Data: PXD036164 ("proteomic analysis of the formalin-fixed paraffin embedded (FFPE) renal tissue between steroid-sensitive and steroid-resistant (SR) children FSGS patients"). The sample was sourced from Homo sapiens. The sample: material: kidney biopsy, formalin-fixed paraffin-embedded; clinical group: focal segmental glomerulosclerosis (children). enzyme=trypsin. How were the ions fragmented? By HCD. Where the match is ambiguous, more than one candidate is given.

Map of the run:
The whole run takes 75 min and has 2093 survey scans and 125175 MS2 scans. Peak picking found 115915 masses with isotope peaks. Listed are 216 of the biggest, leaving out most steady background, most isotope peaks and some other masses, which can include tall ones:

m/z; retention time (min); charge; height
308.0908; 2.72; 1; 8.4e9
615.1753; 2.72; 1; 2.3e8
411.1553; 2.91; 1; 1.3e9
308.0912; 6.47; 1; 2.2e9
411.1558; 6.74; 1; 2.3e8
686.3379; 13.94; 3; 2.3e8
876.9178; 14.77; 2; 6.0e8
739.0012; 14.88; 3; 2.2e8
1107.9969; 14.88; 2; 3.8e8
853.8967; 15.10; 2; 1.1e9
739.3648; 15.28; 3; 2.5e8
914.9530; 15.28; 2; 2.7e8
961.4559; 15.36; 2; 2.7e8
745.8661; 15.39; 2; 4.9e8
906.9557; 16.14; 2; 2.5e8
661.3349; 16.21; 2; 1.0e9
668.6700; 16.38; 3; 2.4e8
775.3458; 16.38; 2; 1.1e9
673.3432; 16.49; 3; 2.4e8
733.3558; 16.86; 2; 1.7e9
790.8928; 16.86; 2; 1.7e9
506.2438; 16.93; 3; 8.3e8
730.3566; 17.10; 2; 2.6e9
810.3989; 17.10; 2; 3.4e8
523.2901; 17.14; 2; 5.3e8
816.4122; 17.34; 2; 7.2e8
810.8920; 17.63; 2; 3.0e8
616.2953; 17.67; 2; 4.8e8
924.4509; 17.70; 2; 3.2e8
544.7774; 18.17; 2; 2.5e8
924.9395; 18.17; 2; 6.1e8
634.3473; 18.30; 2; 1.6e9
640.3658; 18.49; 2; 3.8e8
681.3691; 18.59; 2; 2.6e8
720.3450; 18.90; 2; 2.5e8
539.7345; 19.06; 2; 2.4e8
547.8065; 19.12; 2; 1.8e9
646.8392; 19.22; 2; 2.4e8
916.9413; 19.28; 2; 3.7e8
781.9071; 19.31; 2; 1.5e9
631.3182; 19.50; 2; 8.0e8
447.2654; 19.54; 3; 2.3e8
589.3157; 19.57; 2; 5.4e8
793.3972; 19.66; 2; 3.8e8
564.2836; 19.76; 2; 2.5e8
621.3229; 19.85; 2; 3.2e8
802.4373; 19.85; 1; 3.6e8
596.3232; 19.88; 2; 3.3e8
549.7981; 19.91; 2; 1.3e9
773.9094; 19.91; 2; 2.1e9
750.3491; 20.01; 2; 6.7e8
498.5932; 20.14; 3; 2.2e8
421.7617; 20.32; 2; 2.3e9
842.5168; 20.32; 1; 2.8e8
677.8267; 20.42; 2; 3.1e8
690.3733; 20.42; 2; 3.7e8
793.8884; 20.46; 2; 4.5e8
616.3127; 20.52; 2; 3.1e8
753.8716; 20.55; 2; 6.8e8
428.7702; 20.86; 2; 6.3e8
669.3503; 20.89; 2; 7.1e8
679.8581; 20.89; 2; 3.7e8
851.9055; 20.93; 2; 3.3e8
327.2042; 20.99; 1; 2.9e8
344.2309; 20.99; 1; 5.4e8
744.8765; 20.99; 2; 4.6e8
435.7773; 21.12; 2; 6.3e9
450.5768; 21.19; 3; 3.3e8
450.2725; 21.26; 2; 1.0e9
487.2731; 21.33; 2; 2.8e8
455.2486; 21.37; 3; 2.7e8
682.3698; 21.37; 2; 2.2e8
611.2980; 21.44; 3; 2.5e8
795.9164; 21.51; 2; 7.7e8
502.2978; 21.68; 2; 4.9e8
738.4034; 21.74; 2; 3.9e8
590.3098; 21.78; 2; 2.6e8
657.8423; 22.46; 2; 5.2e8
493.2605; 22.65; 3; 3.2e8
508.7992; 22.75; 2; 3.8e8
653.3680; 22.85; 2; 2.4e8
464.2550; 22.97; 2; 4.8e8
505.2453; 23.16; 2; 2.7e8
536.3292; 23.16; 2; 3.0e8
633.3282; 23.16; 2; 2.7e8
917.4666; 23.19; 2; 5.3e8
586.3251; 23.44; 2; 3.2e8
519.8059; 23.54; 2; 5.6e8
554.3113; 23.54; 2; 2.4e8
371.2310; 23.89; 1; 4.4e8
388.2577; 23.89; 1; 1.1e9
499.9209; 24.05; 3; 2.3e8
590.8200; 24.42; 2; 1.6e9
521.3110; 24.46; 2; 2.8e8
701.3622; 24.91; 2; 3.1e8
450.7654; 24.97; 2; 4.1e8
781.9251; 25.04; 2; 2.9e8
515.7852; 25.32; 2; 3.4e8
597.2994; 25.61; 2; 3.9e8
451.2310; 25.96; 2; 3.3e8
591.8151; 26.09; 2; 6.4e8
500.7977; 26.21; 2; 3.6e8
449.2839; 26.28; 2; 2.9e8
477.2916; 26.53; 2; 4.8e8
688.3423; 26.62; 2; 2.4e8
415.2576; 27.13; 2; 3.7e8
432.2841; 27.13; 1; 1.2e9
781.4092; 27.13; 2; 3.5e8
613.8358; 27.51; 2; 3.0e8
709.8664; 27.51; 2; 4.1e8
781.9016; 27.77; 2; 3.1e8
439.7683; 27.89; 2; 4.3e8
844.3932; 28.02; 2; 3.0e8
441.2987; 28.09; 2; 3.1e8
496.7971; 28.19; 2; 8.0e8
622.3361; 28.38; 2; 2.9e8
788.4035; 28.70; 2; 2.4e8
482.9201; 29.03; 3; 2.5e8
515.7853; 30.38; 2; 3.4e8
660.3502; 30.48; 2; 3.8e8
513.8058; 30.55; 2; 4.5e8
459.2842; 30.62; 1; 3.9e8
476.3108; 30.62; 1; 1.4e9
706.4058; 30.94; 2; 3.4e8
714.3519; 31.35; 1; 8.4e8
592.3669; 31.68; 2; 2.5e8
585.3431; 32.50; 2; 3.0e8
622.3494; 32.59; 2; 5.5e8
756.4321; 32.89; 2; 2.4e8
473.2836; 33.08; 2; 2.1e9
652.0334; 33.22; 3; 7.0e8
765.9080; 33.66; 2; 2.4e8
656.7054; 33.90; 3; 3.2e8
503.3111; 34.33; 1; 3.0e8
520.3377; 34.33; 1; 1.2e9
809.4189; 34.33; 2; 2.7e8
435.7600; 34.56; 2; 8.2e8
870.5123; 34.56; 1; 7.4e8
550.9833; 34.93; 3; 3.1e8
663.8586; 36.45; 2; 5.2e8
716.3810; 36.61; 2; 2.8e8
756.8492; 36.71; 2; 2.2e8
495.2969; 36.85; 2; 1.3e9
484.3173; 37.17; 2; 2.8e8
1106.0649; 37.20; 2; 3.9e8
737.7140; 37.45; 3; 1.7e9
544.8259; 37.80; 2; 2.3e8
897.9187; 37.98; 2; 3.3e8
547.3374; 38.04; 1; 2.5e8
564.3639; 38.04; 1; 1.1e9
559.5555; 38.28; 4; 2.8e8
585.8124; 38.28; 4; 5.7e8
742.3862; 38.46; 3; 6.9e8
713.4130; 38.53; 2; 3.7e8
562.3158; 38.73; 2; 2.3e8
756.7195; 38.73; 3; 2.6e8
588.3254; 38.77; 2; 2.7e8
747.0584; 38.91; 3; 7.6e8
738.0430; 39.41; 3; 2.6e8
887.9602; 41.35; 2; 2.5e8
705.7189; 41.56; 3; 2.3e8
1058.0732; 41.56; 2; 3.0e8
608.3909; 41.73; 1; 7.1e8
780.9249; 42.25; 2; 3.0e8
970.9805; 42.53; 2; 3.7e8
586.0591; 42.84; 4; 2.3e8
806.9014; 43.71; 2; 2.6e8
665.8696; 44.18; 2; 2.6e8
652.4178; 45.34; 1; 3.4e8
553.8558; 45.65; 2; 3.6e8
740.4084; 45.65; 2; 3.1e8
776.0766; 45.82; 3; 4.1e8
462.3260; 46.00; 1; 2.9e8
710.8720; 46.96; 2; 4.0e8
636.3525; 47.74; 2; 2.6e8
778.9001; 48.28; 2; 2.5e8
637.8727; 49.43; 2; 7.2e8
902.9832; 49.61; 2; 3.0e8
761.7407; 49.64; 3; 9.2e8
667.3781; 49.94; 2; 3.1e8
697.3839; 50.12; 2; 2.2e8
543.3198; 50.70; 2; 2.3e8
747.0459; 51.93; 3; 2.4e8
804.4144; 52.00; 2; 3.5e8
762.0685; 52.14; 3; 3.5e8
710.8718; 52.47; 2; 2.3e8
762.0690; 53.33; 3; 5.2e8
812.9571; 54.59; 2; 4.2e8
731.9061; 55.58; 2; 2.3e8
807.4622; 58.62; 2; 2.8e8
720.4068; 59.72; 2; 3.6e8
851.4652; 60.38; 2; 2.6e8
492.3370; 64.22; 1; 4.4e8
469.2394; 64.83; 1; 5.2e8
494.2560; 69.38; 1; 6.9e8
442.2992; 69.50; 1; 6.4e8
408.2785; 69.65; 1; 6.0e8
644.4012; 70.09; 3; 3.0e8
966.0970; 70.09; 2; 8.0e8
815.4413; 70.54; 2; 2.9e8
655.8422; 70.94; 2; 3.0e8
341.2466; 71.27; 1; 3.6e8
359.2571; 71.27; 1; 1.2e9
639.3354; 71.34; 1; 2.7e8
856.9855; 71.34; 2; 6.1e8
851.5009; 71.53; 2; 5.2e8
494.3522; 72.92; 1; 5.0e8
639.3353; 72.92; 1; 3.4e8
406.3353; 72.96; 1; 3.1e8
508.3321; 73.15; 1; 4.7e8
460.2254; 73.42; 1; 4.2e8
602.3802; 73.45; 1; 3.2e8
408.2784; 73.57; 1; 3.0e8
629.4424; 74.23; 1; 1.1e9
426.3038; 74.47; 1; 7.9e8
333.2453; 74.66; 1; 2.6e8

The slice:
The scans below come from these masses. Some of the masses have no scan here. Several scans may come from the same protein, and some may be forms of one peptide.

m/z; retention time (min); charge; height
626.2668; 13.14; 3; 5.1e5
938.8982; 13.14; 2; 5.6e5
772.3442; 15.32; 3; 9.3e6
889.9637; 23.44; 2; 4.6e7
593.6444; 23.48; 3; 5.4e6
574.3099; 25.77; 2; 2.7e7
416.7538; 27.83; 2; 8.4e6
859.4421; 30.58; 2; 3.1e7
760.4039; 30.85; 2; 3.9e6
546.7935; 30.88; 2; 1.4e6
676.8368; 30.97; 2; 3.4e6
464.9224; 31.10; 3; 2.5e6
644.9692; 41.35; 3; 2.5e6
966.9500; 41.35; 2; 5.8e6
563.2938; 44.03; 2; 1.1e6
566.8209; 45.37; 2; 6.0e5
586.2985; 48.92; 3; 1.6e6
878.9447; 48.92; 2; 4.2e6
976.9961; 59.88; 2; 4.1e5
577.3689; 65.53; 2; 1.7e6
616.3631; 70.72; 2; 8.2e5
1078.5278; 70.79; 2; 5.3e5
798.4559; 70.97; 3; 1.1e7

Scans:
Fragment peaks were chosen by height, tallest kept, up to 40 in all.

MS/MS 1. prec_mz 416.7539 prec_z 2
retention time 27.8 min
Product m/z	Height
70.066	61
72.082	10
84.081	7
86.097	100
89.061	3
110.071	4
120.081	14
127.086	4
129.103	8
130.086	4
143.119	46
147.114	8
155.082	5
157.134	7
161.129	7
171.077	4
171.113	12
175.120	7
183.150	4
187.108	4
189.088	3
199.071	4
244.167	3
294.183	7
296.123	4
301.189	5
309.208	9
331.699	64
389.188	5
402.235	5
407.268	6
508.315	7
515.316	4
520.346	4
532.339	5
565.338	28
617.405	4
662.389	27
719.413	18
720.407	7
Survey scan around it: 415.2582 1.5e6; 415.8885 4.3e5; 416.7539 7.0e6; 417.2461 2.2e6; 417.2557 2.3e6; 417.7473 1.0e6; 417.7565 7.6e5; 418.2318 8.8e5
Fragment annotation:
* 70.066 = immonium P
* 84.081 = immonium K-NH3
* 86.097 = immonium L/I
* 120.081 = immonium F
* 127.086 = int GP-CO
* 129.103 = y1-H2O
* 130.086 = y1-NH3
* 143.119 = a2
* 147.114 = y1
* 155.082 = int GP
* 171.113 = b2
* 244.167 = y2
* 301.189 = y3
* 331.699 = y6++
* 402.235 = y4
* 515.316 = y5
* 662.389 = y6
* 719.413 = y7
Interpretation: IGFLTGPK (99%)

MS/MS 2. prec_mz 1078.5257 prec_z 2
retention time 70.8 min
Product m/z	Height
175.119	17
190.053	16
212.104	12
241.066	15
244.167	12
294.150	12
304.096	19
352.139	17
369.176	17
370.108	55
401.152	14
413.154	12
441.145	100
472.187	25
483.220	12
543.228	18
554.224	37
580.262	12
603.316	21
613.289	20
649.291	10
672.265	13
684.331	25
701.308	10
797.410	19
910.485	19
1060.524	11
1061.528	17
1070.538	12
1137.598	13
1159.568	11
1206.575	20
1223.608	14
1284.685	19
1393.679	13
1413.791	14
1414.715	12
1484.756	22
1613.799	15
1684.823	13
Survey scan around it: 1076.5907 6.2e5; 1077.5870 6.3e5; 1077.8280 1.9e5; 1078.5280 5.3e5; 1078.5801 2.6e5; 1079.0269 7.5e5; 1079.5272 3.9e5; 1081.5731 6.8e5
Fragment annotation:
* 190.053 = b1
* 304.096 = b2
* 369.176 = int PAAE
* 401.152 = b3
* 472.187 = b4
* 543.228 = b5
* 613.289 = y5
* 672.265 = b6
* 684.331 = y6
* 797.410 = y7
* 910.485 = y8
* 1137.598 = y10
* 1284.685 = y11
* 1484.756 = y13
* 1613.799 = y14
* 1684.823 = y15
Interpretation: (ac)-M(ox)NPAAEAEFNILLATDSYK (99%)

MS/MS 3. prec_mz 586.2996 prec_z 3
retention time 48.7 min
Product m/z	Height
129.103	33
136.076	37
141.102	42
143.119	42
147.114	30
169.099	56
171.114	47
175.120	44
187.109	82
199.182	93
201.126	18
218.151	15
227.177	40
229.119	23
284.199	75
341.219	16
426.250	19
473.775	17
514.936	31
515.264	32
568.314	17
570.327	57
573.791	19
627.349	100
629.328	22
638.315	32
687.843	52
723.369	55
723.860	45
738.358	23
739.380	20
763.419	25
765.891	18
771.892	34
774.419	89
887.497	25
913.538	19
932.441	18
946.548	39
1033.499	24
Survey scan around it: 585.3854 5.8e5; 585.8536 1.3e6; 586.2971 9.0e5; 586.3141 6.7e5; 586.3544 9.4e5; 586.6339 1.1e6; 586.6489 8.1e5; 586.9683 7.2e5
Fragment annotation:
* 175.120 = y1
* 187.109 = a2
* 573.791 = y8++
* 638.315 = y9++
* 687.843 = y10++
* 723.369 = y11++
* 738.358 = y5
* 771.892 = y12++
* 932.441 = y6
* 1033.499 = y7
Interpretation: DVPAVEITH(cam)TFWER (90%)

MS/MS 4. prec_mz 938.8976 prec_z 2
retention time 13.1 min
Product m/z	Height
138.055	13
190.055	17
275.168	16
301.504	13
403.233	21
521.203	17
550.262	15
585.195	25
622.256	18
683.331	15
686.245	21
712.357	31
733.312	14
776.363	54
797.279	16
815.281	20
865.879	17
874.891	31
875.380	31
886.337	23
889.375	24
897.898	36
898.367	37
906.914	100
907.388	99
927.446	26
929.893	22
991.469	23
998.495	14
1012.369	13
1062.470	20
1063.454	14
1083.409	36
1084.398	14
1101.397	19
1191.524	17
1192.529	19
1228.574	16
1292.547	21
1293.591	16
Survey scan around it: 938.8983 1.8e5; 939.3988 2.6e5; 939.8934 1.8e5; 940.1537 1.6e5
Fragment annotation:
* 190.055 = b1
* 275.168 = y2
* 403.233 = y4
* 550.262 = y5
* 585.195 = b4
* 686.245 = b5
* 712.357 = y7-CH4SO
* 776.363 = y7
* 797.279 = b6-H2O
* 815.281 = b6
* 886.337 = b7
* 927.446 = y10-CH4SO
* 929.893 = parent-H2O++
* 991.469 = y10
* 1012.369 = b9-H2O
* 1062.470 = y11
* 1083.409 = b10-H2O
* 1101.397 = b10
* 1191.524 = y12
* 1192.529 = y12 13C
* 1228.574 = y13-CH4SO
Interpretation: (ac)-M(ox)EEHTEAGSAPEM(ox)GAQK (99%)

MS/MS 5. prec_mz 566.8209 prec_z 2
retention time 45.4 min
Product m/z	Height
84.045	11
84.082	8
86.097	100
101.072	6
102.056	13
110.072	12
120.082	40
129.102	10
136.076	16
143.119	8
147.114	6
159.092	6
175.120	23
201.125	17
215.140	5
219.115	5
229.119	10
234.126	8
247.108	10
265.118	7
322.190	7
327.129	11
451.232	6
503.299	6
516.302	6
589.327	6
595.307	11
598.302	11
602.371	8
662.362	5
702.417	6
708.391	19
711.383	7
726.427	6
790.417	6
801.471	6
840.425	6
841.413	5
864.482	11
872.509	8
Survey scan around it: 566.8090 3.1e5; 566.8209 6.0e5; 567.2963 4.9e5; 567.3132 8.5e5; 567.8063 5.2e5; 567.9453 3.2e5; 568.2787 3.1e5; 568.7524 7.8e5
Fragment annotation:
* 84.045 = immonium Q-NH3
* 86.097 = immonium L/I
* 101.072 = immonium Q
* 136.076 = immonium Y
* 175.120 = y1
* 662.362 = y5
* 790.417 = b6
Interpretation: TQIQRYAPR (25%)

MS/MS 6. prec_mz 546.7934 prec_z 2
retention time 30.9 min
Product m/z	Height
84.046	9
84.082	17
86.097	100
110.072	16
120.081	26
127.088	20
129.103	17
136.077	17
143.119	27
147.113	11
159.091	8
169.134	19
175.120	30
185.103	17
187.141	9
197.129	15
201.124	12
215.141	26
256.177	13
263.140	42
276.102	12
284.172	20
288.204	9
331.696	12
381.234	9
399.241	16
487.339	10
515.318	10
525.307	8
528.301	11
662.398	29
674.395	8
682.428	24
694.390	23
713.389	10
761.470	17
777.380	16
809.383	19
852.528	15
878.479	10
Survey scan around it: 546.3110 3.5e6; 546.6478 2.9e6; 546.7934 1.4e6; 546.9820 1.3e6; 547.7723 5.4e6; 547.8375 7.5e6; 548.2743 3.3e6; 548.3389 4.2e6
Fragment annotation:
* 86.097 = immonium L/I
* 120.081 = immonium F
* 175.120 = y1
* 694.390 = y6
Interpretation: SDPVASLTFR (60%)

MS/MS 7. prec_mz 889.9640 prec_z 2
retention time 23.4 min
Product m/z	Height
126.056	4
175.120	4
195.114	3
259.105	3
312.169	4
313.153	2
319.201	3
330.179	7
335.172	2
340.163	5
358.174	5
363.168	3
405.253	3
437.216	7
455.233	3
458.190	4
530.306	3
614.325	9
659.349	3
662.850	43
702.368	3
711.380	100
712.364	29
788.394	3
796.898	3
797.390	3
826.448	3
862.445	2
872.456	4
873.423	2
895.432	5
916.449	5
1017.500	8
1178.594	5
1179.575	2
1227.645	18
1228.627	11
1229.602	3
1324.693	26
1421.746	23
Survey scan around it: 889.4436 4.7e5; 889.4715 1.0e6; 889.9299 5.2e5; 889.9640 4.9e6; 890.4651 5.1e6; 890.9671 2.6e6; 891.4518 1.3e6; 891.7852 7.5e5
Fragment annotation:
* 175.120 = y1
* 195.114 = int PP
* 330.179 = a5
* 340.163 = b5-H2O
* 358.174 = b5
* 405.253 = int PPPL
* 437.216 = b6-H2O
* 455.233 = b6
* 458.190 = int QEEA
* 530.306 = y6
* 614.325 = y12++
* 659.349 = y7
* 662.850 = y13++
* 702.368 = y14-H2O++
* 711.380 = y14++
* 788.394 = y8
* 916.449 = y9
* 1017.500 = y10
* 1227.645 = y12
* 1324.693 = y13
* 1421.746 = y14
Interpretation: GGVGSPPPLTQEEAAAAAR (99%)

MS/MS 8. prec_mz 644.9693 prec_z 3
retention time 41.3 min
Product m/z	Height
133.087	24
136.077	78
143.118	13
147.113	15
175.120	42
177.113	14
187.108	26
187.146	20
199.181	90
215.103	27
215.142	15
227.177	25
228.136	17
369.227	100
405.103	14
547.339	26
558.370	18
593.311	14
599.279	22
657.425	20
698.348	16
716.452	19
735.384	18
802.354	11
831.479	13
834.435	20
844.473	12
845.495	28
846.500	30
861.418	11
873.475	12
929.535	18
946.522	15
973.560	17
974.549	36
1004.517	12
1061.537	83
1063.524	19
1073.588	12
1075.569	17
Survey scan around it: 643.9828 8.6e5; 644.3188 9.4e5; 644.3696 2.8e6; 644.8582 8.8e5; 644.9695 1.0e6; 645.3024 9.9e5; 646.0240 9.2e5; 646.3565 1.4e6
Fragment annotation:
* 136.077 = immonium Y
* 175.120 = y1
* 369.227 = y3
* 599.279 = y5
* 698.348 = y6
* 861.418 = y7
Interpretation: ALGNNFYEYYVDDPPR (90%)

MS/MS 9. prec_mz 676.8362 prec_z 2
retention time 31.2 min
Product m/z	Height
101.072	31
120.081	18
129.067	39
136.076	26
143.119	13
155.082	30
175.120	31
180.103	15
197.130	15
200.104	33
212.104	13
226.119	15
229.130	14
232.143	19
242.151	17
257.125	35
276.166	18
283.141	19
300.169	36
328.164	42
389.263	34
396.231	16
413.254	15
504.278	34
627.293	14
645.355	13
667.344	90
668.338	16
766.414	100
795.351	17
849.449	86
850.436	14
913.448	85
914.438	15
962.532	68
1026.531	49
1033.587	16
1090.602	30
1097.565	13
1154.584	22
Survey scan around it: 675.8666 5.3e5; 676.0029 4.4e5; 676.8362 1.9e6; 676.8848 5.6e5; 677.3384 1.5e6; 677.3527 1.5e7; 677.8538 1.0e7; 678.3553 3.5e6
Fragment annotation:
* 120.081 = immonium F
* 175.120 = y1
* 197.130 = b2
* 232.143 = y2
* 627.293 = y11++
* 645.355 = b6
Interpretation: VPTFLSM(ox)DVDGR (75%)
Probable second peptide in the scan: GAAGALM(ox)VYDITR (2+), giving b2 129.067, b3 200.104, b4 257.125, y2 276.166, b5 328.164, y4 504.278, y5 667.344, y6 766.414, y7 913.448, y8 1026.531, y9 1097.565, y10 1154.584

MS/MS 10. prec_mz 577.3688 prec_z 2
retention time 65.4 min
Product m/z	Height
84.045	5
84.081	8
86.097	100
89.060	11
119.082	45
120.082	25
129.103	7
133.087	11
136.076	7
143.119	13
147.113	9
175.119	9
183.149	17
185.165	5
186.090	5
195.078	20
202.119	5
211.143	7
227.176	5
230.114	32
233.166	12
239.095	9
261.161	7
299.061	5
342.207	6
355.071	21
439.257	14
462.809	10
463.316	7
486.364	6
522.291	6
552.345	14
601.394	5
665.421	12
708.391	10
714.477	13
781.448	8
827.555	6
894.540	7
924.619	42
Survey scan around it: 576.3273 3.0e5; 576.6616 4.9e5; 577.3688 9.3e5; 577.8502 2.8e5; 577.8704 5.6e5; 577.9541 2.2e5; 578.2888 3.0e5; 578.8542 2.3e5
Fragment annotation:
* 84.045 = immonium Q-NH3
* 84.081 = immonium K-NH3
* 86.097 = immonium L/I
* 129.103 = y1-H2O
* 147.113 = y1
* 183.149 = int PI-CO
* 202.119 = a2
* 211.143 = int PI
* 227.176 = int IL
* 230.114 = b2
* 439.257 = int PILD
* 462.809 = y8++
* 486.364 = y4
* 552.345 = int PILDI
* 601.394 = y5
* 665.421 = int PILDIL
* 714.477 = y6
* 781.448 = b7
* 827.555 = y7
* 894.540 = b8
* 924.619 = y8
Interpretation: TQPILDILLK (98%)

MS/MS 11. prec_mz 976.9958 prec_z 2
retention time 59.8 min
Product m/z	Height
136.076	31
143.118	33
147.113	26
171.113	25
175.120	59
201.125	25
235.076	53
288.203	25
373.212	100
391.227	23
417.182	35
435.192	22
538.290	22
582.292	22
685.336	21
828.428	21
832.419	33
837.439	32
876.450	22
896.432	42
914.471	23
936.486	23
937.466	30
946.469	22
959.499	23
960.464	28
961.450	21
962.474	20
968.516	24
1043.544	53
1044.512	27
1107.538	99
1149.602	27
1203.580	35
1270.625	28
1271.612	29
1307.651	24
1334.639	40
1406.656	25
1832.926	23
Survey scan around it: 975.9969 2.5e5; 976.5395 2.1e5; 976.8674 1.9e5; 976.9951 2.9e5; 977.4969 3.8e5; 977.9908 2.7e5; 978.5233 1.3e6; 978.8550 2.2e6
Fragment annotation:
* 147.113 = y1
* 235.076 = b2
* 391.227 = y3
* 417.182 = b4-H2O
* 435.192 = b4
* 685.336 = y5
* 828.428 = b9-H2O
* 896.432 = y7
* 1107.538 = y9
* 1203.580 = y10-NH3
* 1334.639 = y12
Interpretation: SM(ox)ISLAGGLPNPNM(ox)FPFK (90%)

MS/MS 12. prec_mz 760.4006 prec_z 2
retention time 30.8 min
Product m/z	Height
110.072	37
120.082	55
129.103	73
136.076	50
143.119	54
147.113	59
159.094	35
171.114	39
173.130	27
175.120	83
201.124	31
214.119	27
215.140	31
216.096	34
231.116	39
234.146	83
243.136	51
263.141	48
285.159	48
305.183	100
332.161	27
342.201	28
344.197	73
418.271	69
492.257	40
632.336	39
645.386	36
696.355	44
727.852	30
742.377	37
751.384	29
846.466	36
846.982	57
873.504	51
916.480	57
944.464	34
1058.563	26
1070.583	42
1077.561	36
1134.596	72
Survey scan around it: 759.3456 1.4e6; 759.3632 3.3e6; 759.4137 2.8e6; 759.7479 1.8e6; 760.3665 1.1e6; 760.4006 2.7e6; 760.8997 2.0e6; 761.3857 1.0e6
Fragment annotation:
* 129.103 = y1-H2O
* 143.119 = a2
* 147.113 = y1
* 171.114 = b2
* 234.146 = y2
* 285.159 = b3
* 305.183 = y3
* 418.271 = y4
* 645.386 = y6
* 751.384 = parent-H2O++
* 873.504 = y8
* 1070.583 = y11-CH4SO
* 1077.561 = y10
* 1134.596 = y11
Interpretation: IGNTGGM(ox)LDNILASK (99%)

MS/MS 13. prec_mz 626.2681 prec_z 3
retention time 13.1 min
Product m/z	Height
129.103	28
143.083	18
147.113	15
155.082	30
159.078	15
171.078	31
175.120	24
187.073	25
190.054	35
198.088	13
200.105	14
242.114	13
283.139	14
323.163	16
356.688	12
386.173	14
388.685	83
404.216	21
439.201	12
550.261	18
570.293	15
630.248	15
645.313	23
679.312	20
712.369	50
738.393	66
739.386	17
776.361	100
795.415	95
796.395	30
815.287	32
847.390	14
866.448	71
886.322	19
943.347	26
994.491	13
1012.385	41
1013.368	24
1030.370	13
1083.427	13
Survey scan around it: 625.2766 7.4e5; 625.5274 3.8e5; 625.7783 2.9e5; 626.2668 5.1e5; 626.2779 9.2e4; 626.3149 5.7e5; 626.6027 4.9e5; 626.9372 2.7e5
Same neutral mass as scan 4, at another charge and at about the same time. Recurring here: that scan's b1, b6, b7, y5 and y7.
Fragment annotation:
* 129.103 = y1-H2O
* 147.113 = y1
* 190.054 = b1
* 356.688 = y7-CH4SO++
* 388.685 = y7++
* 550.261 = y5
* 679.312 = y6
* 776.361 = y7
* 815.287 = b6
* 847.390 = y8
* 886.322 = b7
* 943.347 = b8
* 1012.385 = b9-H2O
* 1030.370 = b9
Interpretation: (ac)-M(ox)EEHTEAGSAPEM(ox)GAQK (99%)

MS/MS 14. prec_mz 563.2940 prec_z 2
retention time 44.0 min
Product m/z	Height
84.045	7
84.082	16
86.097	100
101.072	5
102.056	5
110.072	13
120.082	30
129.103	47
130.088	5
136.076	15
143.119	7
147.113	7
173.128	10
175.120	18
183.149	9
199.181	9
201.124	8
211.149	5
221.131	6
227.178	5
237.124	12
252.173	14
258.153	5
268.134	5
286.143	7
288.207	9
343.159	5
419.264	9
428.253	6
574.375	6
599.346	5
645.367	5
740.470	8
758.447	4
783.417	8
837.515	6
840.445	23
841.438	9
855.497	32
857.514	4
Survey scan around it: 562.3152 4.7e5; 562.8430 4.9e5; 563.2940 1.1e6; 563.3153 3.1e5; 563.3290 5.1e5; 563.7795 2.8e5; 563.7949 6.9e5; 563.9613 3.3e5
Fragment annotation: no assignments
Interpretation: no peptide assigned

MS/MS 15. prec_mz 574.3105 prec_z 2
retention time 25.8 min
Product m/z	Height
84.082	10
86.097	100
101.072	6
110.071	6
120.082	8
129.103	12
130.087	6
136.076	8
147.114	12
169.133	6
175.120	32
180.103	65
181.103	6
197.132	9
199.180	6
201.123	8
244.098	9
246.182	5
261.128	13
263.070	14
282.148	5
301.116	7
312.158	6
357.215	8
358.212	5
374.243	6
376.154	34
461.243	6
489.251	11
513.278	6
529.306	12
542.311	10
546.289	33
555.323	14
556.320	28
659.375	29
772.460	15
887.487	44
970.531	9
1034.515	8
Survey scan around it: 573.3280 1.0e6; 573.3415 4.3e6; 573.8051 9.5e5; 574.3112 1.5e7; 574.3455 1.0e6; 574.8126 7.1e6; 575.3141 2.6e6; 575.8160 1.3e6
Fragment annotation:
* 84.082 = immonium K-NH3
* 86.097 = immonium L/I
* 101.072 = immonium Q
* 129.103 = y1-H2O
* 130.087 = y1-NH3
* 147.114 = y1
* 246.182 = y2
* 261.128 = b2
* 263.070 = int M(ox)D
* 301.116 = int GDQ
* 312.158 = b3-CH4SO
* 357.215 = y3-NH3
* 374.243 = y3
* 376.154 = b3
* 542.311 = parent-CH4SO++
* 546.289 = y5
* 659.375 = y6
* 772.460 = y7
* 887.487 = y8
* 970.531 = y9-CH4SO
* 1034.515 = y9
Interpretation: IM(ox)DLLGDQVK (99%)

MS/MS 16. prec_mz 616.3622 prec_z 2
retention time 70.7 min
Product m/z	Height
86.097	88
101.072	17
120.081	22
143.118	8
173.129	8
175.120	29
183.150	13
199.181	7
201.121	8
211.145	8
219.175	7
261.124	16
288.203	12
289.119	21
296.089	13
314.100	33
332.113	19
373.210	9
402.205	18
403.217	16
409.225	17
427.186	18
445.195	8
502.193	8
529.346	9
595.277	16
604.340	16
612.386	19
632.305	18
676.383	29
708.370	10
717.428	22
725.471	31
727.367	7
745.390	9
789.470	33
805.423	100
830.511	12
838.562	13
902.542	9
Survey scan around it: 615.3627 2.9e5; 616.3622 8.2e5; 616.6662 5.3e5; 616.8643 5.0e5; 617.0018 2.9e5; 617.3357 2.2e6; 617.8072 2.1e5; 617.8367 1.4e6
Fragment annotation:
* 86.097 = immonium L/I
* 101.072 = immonium Q
* 175.120 = y1
* 261.124 = a2
* 288.203 = y2
* 289.119 = b2
* 402.205 = b3
* 604.340 = y5
* 717.428 = y6
* 830.511 = y7
Interpretation: (fo)-PYLLISTQIR (85%)

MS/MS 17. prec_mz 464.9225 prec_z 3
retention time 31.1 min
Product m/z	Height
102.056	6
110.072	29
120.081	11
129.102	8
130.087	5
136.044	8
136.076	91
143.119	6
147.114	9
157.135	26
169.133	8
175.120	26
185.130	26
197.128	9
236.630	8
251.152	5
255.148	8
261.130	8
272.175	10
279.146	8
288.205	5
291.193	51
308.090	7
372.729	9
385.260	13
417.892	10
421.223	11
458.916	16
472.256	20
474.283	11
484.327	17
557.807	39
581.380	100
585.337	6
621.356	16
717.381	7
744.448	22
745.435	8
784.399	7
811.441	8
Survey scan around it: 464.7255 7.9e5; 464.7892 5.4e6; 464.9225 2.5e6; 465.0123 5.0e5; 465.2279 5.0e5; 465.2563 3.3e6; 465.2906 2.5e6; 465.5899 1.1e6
Fragment annotation:
* 102.056 = immonium E
* 110.072 = immonium H
* 120.081 = immonium F
* 175.120 = y1
* 236.630 = y4++
* 251.152 = a2
* 279.146 = b2
* 417.892 = y10+++
* 458.916 = parent-H2O+++
* 472.256 = y4
* 557.807 = y9++
* 585.337 = y5
* 811.441 = y7
Interpretation: (fo)-IHFRPELPAER (70%)

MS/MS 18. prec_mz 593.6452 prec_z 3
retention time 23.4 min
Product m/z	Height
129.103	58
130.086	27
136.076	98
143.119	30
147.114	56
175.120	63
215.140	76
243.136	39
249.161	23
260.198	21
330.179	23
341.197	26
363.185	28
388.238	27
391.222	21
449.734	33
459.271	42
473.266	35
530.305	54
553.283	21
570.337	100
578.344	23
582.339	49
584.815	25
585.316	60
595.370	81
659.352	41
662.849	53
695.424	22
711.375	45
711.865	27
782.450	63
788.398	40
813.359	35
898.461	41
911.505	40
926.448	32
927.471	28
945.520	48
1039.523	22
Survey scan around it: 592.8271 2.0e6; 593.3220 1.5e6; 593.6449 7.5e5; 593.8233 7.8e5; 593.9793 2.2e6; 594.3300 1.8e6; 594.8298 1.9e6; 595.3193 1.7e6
The same neutral mass as scan 7, at another charge and at about the same time. Recurring here: that scan's y1, y6, y7, y8, y13++ and y14++.
Fragment annotation:
* 175.120 = y1
* 330.179 = y7++
* 388.238 = y4
* 449.734 = y9-H2O++
* 459.271 = y5
* 530.305 = y6
* 659.352 = y7
* 662.849 = y13++
* 711.375 = y14++
* 788.398 = y8
* 898.461 = y9-H2O
Interpretation: GGVGSPPPLTQEEAAAAAR (90%)

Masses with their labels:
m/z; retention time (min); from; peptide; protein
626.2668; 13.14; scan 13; (ac)-M(ox)EEHTEAGSAPEM(ox)GAQK; SLC5A2
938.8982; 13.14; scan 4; (ac)-M(ox)EEHTEAGSAPEM(ox)GAQK; SLC5A2
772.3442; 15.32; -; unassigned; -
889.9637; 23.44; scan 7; GGVGSPPPLTQEEAAAAAR; SLC5A2
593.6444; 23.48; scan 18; GGVGSPPPLTQEEAAAAAR; SLC5A2
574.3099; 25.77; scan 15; IM(ox)DLLGDQVK; MAOA
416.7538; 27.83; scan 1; IGFLTGPK; AADAT
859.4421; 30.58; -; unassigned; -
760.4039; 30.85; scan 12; IGNTGGM(ox)LDNILASK; ACLY
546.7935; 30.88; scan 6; SDPVASLTFR (uncertain); DYSF, if the peptide is right
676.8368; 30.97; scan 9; VPTFLSM(ox)DVDGR (uncertain); AADAT, if the peptide is right
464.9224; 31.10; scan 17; (fo)-IHFRPELPAER (uncertain); MAOA, if the peptide is right
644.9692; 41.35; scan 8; ALGNNFYEYYVDDPPR; GCHFR
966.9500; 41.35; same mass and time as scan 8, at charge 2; ALGNNFYEYYVDDPPR; GCHFR
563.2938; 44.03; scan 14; unassigned; -
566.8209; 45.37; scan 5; TQIQRYAPR (only a guess); USP2, if the peptide is right
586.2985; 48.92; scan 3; DVPAVEITH(cam)TFWER; MAOA
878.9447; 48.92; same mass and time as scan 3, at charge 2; DVPAVEITH(cam)TFWER; MAOA
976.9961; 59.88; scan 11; SM(ox)ISLAGGLPNPNM(ox)FPFK; AADAT
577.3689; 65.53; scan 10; TQPILDILLK; CAB39
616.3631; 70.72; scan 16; (fo)-PYLLISTQIR; GCHFR
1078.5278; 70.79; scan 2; (ac)-M(ox)NPAAEAEFNILLATDSYK; NAMPT
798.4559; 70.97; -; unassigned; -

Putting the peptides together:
- Scans 1 and 11: 2 peptides of Kynurenine/alpha-aminoadipate aminotransferase, mitochondrial (AADAT, Q8N5Z0). These scans cover residues 32-49 and 271-278 of its 425 residues. Scan 9 may belong here too.
- Scans 3 and 15: 2 peptides of Amine oxidase [flavin-containing] A (MAOA, P21397). These scans cover residues 230-239 and 480-493 of its 527 residues. Scan 17 may belong here too.
- Scans 4, 7, 13 and 18: 2 peptides of Sodium/glucose cotransporter 2 (SLC5A2, P31639). These scans cover residues 1-17 and 620-638 of its 672 residues.
- Scans 8 and 16: 2 peptides of GTP cyclohydrolase 1 feedback regulatory protein (GCHFR, P30047). These scans cover residues 2-11 and 39-54 of its 84 residues.